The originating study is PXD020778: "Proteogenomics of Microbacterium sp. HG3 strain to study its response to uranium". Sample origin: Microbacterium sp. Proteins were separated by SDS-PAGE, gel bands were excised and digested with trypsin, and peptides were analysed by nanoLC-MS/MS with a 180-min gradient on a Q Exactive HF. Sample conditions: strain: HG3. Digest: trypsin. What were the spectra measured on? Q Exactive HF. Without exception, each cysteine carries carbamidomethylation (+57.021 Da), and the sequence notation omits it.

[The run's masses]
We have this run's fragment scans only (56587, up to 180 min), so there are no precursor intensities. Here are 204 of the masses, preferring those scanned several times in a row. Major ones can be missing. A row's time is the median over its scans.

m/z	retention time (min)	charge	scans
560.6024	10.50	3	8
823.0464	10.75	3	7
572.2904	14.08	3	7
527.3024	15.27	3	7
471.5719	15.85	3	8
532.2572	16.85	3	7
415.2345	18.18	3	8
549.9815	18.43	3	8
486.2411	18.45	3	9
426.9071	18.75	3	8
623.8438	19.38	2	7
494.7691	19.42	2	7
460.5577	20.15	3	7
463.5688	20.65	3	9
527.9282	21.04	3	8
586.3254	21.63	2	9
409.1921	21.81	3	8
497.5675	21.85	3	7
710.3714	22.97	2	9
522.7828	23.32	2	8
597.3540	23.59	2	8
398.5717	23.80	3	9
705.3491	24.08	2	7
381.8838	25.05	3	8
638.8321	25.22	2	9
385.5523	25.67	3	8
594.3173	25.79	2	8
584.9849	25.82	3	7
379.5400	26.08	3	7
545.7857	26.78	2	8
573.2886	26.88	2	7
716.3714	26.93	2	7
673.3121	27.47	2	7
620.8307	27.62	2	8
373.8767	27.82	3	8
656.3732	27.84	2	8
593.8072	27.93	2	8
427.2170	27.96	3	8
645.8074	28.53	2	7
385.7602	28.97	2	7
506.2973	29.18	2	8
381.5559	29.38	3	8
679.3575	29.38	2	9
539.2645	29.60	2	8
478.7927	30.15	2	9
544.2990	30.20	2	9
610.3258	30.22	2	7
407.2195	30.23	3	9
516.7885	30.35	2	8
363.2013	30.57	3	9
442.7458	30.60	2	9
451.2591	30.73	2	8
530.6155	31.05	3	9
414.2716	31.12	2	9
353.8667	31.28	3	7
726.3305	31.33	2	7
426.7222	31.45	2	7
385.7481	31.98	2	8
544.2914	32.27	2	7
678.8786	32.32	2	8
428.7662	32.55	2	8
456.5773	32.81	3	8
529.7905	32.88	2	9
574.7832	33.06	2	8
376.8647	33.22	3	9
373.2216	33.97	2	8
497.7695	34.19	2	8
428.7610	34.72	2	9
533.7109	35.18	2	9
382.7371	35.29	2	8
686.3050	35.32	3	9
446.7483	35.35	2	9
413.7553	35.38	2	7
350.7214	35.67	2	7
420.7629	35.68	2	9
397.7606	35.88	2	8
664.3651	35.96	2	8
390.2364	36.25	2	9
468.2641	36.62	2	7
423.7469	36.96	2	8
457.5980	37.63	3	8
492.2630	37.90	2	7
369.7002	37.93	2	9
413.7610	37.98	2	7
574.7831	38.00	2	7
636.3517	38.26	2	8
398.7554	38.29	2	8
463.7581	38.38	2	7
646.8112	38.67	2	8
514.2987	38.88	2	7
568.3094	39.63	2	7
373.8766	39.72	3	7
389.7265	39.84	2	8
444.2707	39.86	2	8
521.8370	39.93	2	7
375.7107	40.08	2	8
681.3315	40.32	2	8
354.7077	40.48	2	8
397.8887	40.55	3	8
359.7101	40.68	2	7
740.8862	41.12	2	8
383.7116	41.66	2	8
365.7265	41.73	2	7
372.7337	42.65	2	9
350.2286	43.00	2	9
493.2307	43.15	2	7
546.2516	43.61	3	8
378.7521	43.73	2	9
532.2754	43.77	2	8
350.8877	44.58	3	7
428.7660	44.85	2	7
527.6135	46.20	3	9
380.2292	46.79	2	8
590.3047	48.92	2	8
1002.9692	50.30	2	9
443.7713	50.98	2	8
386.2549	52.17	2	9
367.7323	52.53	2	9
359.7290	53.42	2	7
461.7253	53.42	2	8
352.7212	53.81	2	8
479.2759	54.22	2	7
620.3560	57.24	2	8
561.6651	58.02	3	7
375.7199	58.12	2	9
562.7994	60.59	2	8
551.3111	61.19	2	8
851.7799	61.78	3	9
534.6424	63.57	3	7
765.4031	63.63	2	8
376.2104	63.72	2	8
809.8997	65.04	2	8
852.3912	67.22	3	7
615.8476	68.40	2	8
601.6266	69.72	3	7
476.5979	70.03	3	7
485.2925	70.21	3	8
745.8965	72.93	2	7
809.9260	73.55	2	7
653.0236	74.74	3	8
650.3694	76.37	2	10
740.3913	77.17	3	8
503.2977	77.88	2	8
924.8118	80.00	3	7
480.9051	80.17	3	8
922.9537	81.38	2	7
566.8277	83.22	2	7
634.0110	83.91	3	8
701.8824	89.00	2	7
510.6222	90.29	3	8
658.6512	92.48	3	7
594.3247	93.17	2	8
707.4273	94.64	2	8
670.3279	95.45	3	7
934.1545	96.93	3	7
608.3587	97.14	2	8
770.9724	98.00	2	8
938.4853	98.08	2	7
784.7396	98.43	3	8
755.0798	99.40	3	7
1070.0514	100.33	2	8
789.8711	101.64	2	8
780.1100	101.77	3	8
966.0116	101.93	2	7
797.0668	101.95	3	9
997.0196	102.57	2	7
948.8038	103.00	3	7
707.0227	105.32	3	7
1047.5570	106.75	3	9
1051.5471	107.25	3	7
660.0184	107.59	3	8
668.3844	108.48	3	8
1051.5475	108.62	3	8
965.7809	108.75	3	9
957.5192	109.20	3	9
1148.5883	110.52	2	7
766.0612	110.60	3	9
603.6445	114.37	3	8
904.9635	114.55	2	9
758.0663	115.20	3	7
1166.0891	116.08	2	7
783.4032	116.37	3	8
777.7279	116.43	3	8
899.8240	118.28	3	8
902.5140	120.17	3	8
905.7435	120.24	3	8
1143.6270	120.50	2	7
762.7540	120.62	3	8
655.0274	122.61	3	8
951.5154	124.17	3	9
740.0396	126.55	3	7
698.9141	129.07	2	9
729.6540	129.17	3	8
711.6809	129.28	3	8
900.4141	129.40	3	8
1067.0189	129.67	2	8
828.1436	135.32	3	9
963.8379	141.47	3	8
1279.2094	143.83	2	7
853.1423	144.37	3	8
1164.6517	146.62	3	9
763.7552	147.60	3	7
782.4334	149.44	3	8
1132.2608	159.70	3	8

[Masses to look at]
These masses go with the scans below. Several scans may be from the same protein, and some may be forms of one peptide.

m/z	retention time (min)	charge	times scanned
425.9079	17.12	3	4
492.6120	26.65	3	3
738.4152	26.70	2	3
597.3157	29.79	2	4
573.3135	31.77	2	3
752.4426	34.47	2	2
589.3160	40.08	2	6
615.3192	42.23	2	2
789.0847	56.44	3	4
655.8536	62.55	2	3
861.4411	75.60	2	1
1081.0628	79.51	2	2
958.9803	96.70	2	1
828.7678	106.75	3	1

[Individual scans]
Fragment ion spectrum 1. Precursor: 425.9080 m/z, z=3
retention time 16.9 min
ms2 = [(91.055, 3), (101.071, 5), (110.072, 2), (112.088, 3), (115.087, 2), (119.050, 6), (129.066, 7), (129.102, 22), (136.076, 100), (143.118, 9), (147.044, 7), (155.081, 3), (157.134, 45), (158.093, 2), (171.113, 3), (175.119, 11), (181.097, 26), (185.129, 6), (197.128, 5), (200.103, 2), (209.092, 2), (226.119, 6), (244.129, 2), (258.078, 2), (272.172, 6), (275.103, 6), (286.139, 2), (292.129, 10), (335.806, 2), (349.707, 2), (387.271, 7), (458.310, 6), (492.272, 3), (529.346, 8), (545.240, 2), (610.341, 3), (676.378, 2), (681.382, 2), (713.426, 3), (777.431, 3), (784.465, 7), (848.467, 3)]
Suggested sequence: AIDKATM(ox)AAVIR
Assignment confidence: 99%
What each peak is:
175.119,y1+
387.271,y3+
458.310,y4+
529.346,y5+
676.378,y6+
777.431,y7+
848.467,y8+
185.129,b2+
158.093,y1-NH3+
784.465,y8-CH4SO+
157.134,a2+
112.088,imm R-NH3

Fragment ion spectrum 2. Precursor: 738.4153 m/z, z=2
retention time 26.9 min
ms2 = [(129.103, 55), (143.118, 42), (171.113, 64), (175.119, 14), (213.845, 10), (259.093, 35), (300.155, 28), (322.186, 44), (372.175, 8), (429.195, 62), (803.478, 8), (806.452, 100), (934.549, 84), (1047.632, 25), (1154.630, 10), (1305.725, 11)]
Suggested sequence: AVEEIKGGKIEFR
Assignment confidence: 99%
From: 50S ribosomal protein L1 (rplA, A0ACD4B4H9, Microbacterium maritypicum)
What each peak is:
175.119,y1+
322.186,y2+
806.452,y7+
934.549,y8+
1047.632,y9+
1305.725,y11+
171.113,b2+
300.155,b3+
429.195,b4+
1154.630,b11+
143.118,a2+
259.093,internal-EE
372.175,internal-EEI

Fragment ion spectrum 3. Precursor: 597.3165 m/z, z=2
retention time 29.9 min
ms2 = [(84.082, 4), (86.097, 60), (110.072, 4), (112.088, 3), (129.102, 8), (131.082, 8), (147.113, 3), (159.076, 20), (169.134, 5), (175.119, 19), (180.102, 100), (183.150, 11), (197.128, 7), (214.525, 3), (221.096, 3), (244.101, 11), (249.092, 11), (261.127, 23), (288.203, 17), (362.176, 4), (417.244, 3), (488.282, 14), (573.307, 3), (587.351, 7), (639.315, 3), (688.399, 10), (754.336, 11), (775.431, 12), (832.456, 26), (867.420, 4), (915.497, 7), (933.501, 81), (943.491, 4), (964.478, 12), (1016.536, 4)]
Suggested sequence: IM(ox)TGSTVAELR
Assignment confidence: 99%
What each peak is:
175.119,y1+
288.203,y2+
417.244,y3+
488.282,y4+
587.351,y5+
688.399,y6+
775.431,y7+
832.456,y8+
933.501,y9+
261.127,b2+
362.176,b3+
915.497,y9-H2O+
1016.536,y10-CH4SO+
197.128,b2-CH4SO+
131.082,internal-TG-CO
159.076,internal-TG
221.096,internal-M(ox)T-CO
249.092,internal-M(ox)T
86.097,imm L/I
112.088,imm R-NH3

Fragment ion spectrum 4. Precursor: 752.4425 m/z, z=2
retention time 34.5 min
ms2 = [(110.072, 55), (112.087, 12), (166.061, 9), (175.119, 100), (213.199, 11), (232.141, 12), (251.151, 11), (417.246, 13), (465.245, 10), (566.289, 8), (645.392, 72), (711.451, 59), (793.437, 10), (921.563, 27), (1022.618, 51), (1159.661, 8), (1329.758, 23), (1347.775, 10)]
Suggested sequence: VDIHTARPGIVIGR
Assignment confidence: 99%
From: 30S ribosomal protein S3 (rpsC, A0ACD4B4N2, Microbacterium maritypicum)
What each peak is:
175.119,y1+
232.141,y2+
711.451,y7+
645.392,y12++
465.245,b4+
566.289,b5+
793.437,b7+
1159.661,b11+
1329.758,b13+
921.563,y9-NH3+
1022.618,y10-NH3+
251.151,internal-IH
110.072,imm H
112.087,imm R-NH3

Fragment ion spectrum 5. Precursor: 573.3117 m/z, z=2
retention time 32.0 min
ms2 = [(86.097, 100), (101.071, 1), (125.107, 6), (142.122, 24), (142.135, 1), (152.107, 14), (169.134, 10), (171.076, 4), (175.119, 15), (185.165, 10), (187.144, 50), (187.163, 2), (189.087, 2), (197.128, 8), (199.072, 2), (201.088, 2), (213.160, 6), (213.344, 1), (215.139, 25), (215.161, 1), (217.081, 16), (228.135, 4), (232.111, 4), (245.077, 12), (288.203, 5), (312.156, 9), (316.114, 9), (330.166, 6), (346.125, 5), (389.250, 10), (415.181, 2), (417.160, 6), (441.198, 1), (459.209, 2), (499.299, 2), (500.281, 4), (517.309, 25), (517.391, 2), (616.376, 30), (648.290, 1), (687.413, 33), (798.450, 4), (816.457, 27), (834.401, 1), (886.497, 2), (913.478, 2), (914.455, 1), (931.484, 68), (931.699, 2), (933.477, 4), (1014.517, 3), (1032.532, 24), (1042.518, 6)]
Suggested sequence: LTDEAVQTLR
Assignment confidence: 99%
What each peak is:
175.119,y1+
288.203,y2+
389.250,y3+
517.309,y4+
616.376,y5+
687.413,y6+
816.457,y7+
931.484,y8+
1032.532,y9+
215.139,b2+
330.166,b3+
459.209,b4+
499.299,y4-H2O+
500.281,y4-NH3+
798.450,y7-H2O+
913.478,y8-H2O+
914.455,y8-NH3+
1014.517,y9-H2O+
197.128,b2-H2O+
312.156,b3-H2O+
441.198,b4-H2O+
187.144,a2+
189.087,internal-TD-CO
199.072,internal-TD-H2O
201.088,internal-EA
217.081,internal-TD
228.135,internal-VQ
245.077,internal-DE
316.114,internal-DEA
346.125,internal-TDE
415.181,internal-DEAV
417.160,internal-TDEA
86.097,imm L/I
101.071,imm Q

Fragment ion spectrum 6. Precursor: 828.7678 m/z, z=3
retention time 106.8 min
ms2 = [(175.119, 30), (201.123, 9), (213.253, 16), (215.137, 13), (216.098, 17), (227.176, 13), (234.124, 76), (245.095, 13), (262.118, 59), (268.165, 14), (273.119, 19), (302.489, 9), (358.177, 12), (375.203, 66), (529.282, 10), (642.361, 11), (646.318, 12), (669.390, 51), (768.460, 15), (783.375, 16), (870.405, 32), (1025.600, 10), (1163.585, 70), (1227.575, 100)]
Suggested sequence: NFLATLLLSQGVPM(ox)ISHGDELGR
Assignment confidence: 90%
What each peak is:
175.119,y1+
646.318,y6+
783.375,y7+
870.405,y8+
1227.575,y11+
262.118,b2+
375.203,b3+
1163.585,y11-CH4SO+
245.095,b2-NH3+
358.177,b3-NH3+
529.282,b5-H2O+
642.361,b6-H2O+
234.124,a2+
201.123,internal-LS
215.137,internal-TL
216.098,internal-SQ
227.176,internal-LL
273.119,internal-SQG

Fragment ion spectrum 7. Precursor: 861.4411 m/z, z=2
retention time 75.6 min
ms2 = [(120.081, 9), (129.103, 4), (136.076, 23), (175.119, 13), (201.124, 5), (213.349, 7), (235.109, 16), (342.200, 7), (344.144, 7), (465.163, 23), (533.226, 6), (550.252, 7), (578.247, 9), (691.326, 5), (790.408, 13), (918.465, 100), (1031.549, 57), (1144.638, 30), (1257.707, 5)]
Suggested sequence: YADDILIGASSIEQAR
Assignment confidence: 90%
What each peak is:
175.119,y1+
790.408,y7+
918.465,y9+
1031.549,y10+
1144.638,y11+
1257.707,y12+
235.109,b2+
465.163,b4+
578.247,b5+
691.326,b6+
550.252,a5+
201.124,internal-SI
342.200,internal-DIL
344.144,internal-DDI
136.076,imm Y

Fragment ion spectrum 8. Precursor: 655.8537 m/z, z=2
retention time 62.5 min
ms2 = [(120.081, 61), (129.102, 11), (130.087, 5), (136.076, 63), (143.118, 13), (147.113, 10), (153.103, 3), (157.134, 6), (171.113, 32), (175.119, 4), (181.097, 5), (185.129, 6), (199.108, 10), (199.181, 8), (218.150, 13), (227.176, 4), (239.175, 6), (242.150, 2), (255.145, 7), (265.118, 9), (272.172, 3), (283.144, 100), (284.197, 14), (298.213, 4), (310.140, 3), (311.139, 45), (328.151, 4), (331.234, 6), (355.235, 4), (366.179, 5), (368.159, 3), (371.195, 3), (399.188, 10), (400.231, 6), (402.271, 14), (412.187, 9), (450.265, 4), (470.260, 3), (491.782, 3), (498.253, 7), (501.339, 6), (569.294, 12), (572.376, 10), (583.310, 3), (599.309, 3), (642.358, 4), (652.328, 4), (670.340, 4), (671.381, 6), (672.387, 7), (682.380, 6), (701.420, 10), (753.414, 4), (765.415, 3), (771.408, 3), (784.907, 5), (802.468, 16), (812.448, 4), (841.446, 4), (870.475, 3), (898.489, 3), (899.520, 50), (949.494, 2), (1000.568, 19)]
Suggested sequence: FYTPTEAVALAK
Assignment confidence: 99%
From: 50S ribosomal protein L1 (rplA, A0ACD4B4H9, Microbacterium maritypicum)
What each peak is:
147.113,y1+
218.150,y2+
331.234,y3+
402.271,y4+
501.339,y5+
572.376,y6+
701.420,y7+
802.468,y8+
899.520,y9+
450.265,y9++
1000.568,y10+
311.139,b2+
412.187,b3+
129.102,y1-H2O+
130.087,y1-NH3+
491.782,y10-H2O++
283.144,a2+
143.118,internal-AV-CO
157.134,internal-AL-CO
171.113,internal-AV
181.097,internal-TP-H2O
185.129,internal-AL
199.108,internal-TP
242.150,internal-AVA
265.118,internal-YT
284.197,internal-VAL
310.140,internal-PTE-H2O
328.151,internal-PTE
355.235,internal-AVAL
371.195,internal-EAVA
399.188,internal-PTEA
498.253,internal-PTEAV
569.294,internal-PTEAVA
120.081,imm F
136.076,imm Y

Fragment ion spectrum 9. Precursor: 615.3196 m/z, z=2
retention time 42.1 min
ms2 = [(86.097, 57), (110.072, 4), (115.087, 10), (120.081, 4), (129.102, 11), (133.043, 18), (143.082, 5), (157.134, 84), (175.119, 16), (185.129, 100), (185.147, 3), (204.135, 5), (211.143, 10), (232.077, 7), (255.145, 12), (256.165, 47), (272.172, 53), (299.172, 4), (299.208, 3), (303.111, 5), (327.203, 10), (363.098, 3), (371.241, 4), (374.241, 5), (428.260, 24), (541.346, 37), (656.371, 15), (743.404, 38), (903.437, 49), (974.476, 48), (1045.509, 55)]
Suggested sequence: ALAACSDLGVPR
Assignment confidence: 99%
What each peak is:
175.119,y1+
272.172,y2+
371.241,y3+
428.260,y4+
541.346,y5+
656.371,y6+
743.404,y7+
903.437,y8+
974.476,y9+
1045.509,y10+
185.129,b2+
256.165,b3+
327.203,b4+
255.145,y2-NH3+
157.134,a2+
299.208,a4+
115.087,internal-AA-CO
143.082,internal-AA
232.077,internal-AC
303.111,internal-AAC
363.098,internal-CSD
86.097,imm L/I
133.043,imm C(cam)

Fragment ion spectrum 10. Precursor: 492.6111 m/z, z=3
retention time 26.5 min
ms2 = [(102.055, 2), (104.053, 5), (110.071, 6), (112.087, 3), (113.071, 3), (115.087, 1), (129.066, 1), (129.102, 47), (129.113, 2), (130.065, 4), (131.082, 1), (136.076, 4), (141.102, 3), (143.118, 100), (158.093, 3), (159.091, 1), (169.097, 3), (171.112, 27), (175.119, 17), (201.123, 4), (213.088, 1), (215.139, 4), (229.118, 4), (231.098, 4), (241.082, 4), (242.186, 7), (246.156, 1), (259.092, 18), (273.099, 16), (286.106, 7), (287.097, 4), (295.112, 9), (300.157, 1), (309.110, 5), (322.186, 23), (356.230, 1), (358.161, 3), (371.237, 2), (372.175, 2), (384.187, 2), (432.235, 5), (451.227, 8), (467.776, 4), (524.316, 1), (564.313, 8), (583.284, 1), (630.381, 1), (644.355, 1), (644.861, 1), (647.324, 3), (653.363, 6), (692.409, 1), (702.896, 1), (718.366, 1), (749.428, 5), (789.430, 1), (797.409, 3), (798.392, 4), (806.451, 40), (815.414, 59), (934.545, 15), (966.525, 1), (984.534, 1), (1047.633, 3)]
The same neutral mass as scan 2, at another charge and at about the same time. Shared peaks include scan 2's b2+, b3+, y1+, y2+, y7+, y8+ and y9+.
Suggested sequence: AVEEIKGGKIEFR
Assignment confidence: 99%
From: 50S ribosomal protein L1 (rplA, A0ACD4B4H9, Microbacterium maritypicum)
What each peak is:
175.119,y1+
322.186,y2+
451.227,y3+
564.313,y4+
692.409,y5+
749.428,y6+
806.451,y7+
934.545,y8+
467.776,y8++
1047.633,y9+
524.316,y9++
653.363,y11++
702.896,y12++
171.112,b2+
300.157,b3+
158.093,y1-NH3+
789.430,y7-NH3+
644.355,y11-H2O++
143.118,a2+
201.123,internal-VE-CO
229.118,internal-VE
231.098,internal-EE-CO
241.082,internal-EE-H2O
242.186,internal-IK
259.092,internal-EE
356.230,internal-IKGG
358.161,internal-VEE
371.237,internal-KGGK
372.175,internal-EEI
102.055,imm E
112.087,imm R-NH3
129.113,imm R
644.861,y11-H2O++ iso1

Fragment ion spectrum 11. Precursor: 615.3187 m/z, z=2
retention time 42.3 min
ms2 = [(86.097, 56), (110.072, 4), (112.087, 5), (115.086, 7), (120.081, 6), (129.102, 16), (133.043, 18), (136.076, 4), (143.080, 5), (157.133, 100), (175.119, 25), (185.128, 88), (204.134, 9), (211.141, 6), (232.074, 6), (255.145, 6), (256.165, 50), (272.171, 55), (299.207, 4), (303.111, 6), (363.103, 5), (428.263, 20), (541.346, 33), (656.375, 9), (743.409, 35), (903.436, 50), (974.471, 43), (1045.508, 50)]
The same precursor as scan 9 and at about the same time. Shared peaks include that scan's y2+, y4+, y5+, y6+, y7+, y8+, y9+ and y10+.
Suggested sequence: ALAACSDLGVPR
Assignment confidence: 99%
What each peak is:
175.119,y1+
272.171,y2+
428.263,y4+
541.346,y5+
656.375,y6+
743.409,y7+
903.436,y8+
974.471,y9+
1045.508,y10+
185.128,b2+
256.165,b3+
255.145,y2-NH3+
157.133,a2+
115.086,internal-AA-CO
143.080,internal-AA
232.074,internal-AC
303.111,internal-AAC
86.097,imm L/I
112.087,imm R-NH3
133.043,imm C(cam)

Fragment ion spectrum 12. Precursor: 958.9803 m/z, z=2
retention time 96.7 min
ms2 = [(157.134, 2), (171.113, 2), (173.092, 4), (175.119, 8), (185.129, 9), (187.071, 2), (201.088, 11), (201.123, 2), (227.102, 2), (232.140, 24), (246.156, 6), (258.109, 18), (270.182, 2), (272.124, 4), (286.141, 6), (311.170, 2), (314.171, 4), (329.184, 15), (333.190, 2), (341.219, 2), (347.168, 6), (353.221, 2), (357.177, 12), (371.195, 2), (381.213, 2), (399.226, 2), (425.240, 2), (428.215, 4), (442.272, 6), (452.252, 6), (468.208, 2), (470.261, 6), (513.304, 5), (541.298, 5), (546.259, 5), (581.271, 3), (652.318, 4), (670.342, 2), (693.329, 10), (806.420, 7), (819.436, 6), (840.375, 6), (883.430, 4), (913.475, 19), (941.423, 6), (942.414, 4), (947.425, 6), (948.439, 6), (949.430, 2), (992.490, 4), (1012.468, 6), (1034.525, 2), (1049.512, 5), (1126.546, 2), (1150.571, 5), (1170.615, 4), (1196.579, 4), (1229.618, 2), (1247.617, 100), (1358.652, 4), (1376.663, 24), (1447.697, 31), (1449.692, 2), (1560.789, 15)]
Suggested sequence: AEGVLAEPTGWLFGNEAR
Assignment confidence: 99%
What each peak is:
175.119,y1+
246.156,y2+
546.259,y5+
693.329,y6+
806.420,y7+
992.490,y8+
1049.512,y9+
1150.571,y10+
1247.617,y11+
1376.663,y12+
1447.697,y13+
1560.789,y14+
201.088,b2+
258.109,b3+
357.177,b4+
470.261,b5+
541.298,b6+
670.342,b7+
1229.618,y11-H2O+
1358.652,y12-H2O+
452.252,b5-H2O+
173.092,a2+
329.184,a4+
513.304,a6+
157.134,internal-LA-CO
185.129,internal-LA
187.071,internal-EG
227.102,internal-EP
270.182,internal-GVL
286.141,internal-EGV
314.171,internal-LAE
341.219,internal-GVLA
399.226,internal-EGVL

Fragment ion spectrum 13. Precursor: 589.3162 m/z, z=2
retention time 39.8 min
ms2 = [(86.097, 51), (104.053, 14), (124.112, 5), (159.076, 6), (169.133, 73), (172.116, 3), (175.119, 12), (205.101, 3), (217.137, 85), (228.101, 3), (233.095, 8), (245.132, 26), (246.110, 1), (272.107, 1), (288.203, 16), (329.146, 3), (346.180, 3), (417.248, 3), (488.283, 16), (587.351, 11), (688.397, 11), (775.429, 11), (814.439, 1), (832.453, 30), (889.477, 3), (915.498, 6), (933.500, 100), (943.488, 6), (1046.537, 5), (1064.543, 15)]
Against scan 3, the neutral mass is about 16.00 Da lighter. Recurring here: that scan's y2+, y3+, y4+, y5+, y6+, y7+, y8+ and y9+. Moved by the same mass: scan 3's b2+ to 245.132, b3+ to 346.180.
Suggested sequence: IMTGSTVAELR
Assignment confidence: 99%
What each peak is:
175.119,y1+
288.203,y2+
417.248,y3+
488.283,y4+
587.351,y5+
688.397,y6+
775.429,y7+
832.453,y8+
933.500,y9+
1064.543,y10+
245.132,b2+
346.180,b3+
814.439,y8-H2O+
915.498,y9-H2O+
1046.537,y10-H2O+
217.137,a2+
159.076,internal-TG
205.101,internal-MT-CO
233.095,internal-MT
246.110,internal-TGS
86.097,imm L/I
104.053,imm M

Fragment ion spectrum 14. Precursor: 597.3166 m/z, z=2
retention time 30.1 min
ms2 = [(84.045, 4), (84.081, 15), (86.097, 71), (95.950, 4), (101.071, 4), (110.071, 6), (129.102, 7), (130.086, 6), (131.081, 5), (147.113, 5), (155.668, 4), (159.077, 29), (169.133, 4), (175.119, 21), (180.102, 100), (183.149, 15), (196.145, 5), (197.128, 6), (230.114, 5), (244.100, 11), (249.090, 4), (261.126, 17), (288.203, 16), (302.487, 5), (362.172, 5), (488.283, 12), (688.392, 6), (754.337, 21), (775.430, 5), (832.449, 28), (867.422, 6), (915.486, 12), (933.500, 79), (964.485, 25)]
Same precursor as scan 3 and at about the same time. Shared peaks include that scan's b3+, y1+, y2+, y4+, y6+, y7+, y8+ and y9+.
Suggested sequence: IM(ox)TGSTVAELR
Assignment confidence: 99%
What each peak is:
175.119,y1+
288.203,y2+
488.283,y4+
688.392,y6+
775.430,y7+
832.449,y8+
933.500,y9+
261.126,b2+
362.172,b3+
915.486,y9-H2O+
197.128,b2-CH4SO+
131.081,internal-TG-CO
159.077,internal-TG
249.090,internal-M(ox)T
84.045,imm E-H2O
86.097,imm L/I

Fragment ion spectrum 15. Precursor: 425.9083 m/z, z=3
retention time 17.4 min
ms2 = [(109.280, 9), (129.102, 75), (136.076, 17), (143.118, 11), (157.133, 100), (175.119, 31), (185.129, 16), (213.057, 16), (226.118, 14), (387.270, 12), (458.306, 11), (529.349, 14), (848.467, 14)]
Same precursor as scan 1. Shared peaks include scan 1's b2+, y1+, y3+, y4+, y5+ and y8+.
Suggested sequence: AIDKATM(ox)AAVIR
Assignment confidence: 99%
What each peak is:
175.119,y1+
387.270,y3+
458.306,y4+
529.349,y5+
848.467,y8+
185.129,b2+
157.133,a2+

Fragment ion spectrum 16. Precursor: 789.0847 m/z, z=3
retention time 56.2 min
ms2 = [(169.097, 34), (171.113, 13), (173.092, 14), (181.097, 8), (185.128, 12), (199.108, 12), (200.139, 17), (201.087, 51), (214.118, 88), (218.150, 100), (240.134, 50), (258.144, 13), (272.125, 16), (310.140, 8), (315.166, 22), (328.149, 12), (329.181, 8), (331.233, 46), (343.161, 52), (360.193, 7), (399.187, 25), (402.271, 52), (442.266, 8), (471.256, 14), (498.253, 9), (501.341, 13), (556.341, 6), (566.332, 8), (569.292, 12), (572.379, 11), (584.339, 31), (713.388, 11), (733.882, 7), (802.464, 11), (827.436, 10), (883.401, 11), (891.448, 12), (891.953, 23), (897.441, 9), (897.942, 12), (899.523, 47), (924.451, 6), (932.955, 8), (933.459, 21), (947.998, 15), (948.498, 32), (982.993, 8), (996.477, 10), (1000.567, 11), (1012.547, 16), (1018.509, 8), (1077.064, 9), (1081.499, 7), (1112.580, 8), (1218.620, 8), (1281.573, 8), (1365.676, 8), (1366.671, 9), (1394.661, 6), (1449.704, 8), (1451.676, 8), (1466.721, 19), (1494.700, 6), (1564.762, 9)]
Against scan 8, this peptide measures about 1054.54 Da heavier. The peaks in common include that scan's y2+, y3+, y4+, y5+, y6+, y8+, y9+ and y10+. Moved by the same mass: scan 8's b2+ to 1365.676 (b12+ here), b3+ to 1466.721 (b13+ here).
Suggested sequence: AAAEKIEADRFYTPTEAVALAK
Assignment confidence: 99%
From: 50S ribosomal protein L1 (rplA, A0ACD4B4H9, Microbacterium maritypicum)
What each peak is:
218.150,y2+
331.233,y3+
402.271,y4+
501.341,y5+
572.379,y6+
802.464,y8+
899.523,y9+
1000.567,y10+
891.448,y16++
947.998,y17++
214.118,b3+
343.161,b4+
471.256,b5+
584.339,b6+
713.388,b7+
1365.676,b12+
1466.721,b13+
897.441,b16++
932.955,b17++
200.139,y2-H2O+
566.332,b6-H2O+
1449.704,b13-NH3+
924.451,b17-NH3++
315.166,a4+
556.341,a6+
171.113,internal-AV
173.092,internal-AE-CO
181.097,internal-TP-H2O
185.128,internal-AL
199.108,internal-TP
201.087,internal-AE
240.134,internal-EK-H2O
258.144,internal-EK
272.125,internal-AAE
310.140,internal-PTE-H2O
328.149,internal-PTE
329.181,internal-AEK
399.187,internal-PTEA
442.266,internal-AEKI
498.253,internal-PTEAV
569.292,internal-PTEAVA
891.953,y16++ iso1
897.942,b16++ iso1
948.498,y17++ iso1
1366.671,b12+ iso1

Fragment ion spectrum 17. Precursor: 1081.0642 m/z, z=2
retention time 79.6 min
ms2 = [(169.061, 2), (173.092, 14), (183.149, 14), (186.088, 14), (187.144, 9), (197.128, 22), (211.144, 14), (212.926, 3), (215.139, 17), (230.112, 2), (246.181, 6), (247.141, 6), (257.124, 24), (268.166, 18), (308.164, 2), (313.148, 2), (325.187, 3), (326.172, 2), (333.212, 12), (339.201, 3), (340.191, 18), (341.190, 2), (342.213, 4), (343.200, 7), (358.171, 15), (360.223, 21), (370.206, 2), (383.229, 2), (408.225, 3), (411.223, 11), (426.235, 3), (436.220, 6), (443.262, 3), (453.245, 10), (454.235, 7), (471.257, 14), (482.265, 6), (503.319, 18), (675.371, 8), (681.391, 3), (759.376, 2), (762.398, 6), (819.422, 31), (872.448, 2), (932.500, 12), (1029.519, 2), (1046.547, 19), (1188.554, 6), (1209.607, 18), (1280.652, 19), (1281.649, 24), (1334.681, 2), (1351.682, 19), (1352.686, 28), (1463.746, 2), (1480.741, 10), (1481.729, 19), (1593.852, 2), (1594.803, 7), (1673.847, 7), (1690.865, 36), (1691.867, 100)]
Suggested sequence: LTAGQPLEAAYNLGSGDGLSVK
Assignment confidence: 99%
What each peak is:
246.181,y2+
333.212,y3+
503.319,y5+
675.371,y7+
762.398,y8+
819.422,y9+
932.500,y10+
1046.547,y11+
1209.607,y12+
1280.652,y13+
1351.682,y14+
1480.741,y15+
1690.865,y17+
215.139,b2+
343.200,b4+
471.257,b5+
681.391,b7+
1029.519,y11-NH3+
1673.847,y17-NH3+
197.128,b2-H2O+
268.166,b3-H2O+
325.187,b4-H2O+
453.245,b5-H2O+
454.235,b5-NH3+
187.144,a2+
443.262,a5+
173.092,internal-TA
183.149,internal-PL-CO
186.088,internal-GQ
211.144,internal-PL
230.112,internal-TAG
257.124,internal-AGQ
339.201,internal-QPL
358.171,internal-TAGQ
411.223,internal-PLEA
1281.649,y13+ iso1
1352.686,y14+ iso1

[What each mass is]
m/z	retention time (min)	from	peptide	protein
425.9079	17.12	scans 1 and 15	AIDKATM(ox)AAVIR	-
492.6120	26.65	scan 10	AVEEIKGGKIEFR	rplA
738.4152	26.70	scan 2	AVEEIKGGKIEFR	rplA
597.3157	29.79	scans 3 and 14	IM(ox)TGSTVAELR	-
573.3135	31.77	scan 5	LTDEAVQTLR	-
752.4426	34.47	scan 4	VDIHTARPGIVIGR	rpsC
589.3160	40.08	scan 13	IMTGSTVAELR	-
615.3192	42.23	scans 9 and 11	ALAACSDLGVPR	-
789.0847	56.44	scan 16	AAAEKIEADRFYTPTEAVALAK	rplA
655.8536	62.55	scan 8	FYTPTEAVALAK	rplA
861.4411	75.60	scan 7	YADDILIGASSIEQAR	-
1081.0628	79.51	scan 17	LTAGQPLEAAYNLGSGDGLSVK	-
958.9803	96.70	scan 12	AEGVLAEPTGWLFGNEAR	-
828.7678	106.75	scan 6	NFLATLLLSQGVPM(ox)ISHGDELGR	-

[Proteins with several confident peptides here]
- Scans 2, 8, 10 and 16: 3 peptides of 50S ribosomal protein L1 (rplA, A0ACD4B4H9, Microbacterium maritypicum). These scans cover residues 10-31 and 152-164 of its 229 residues.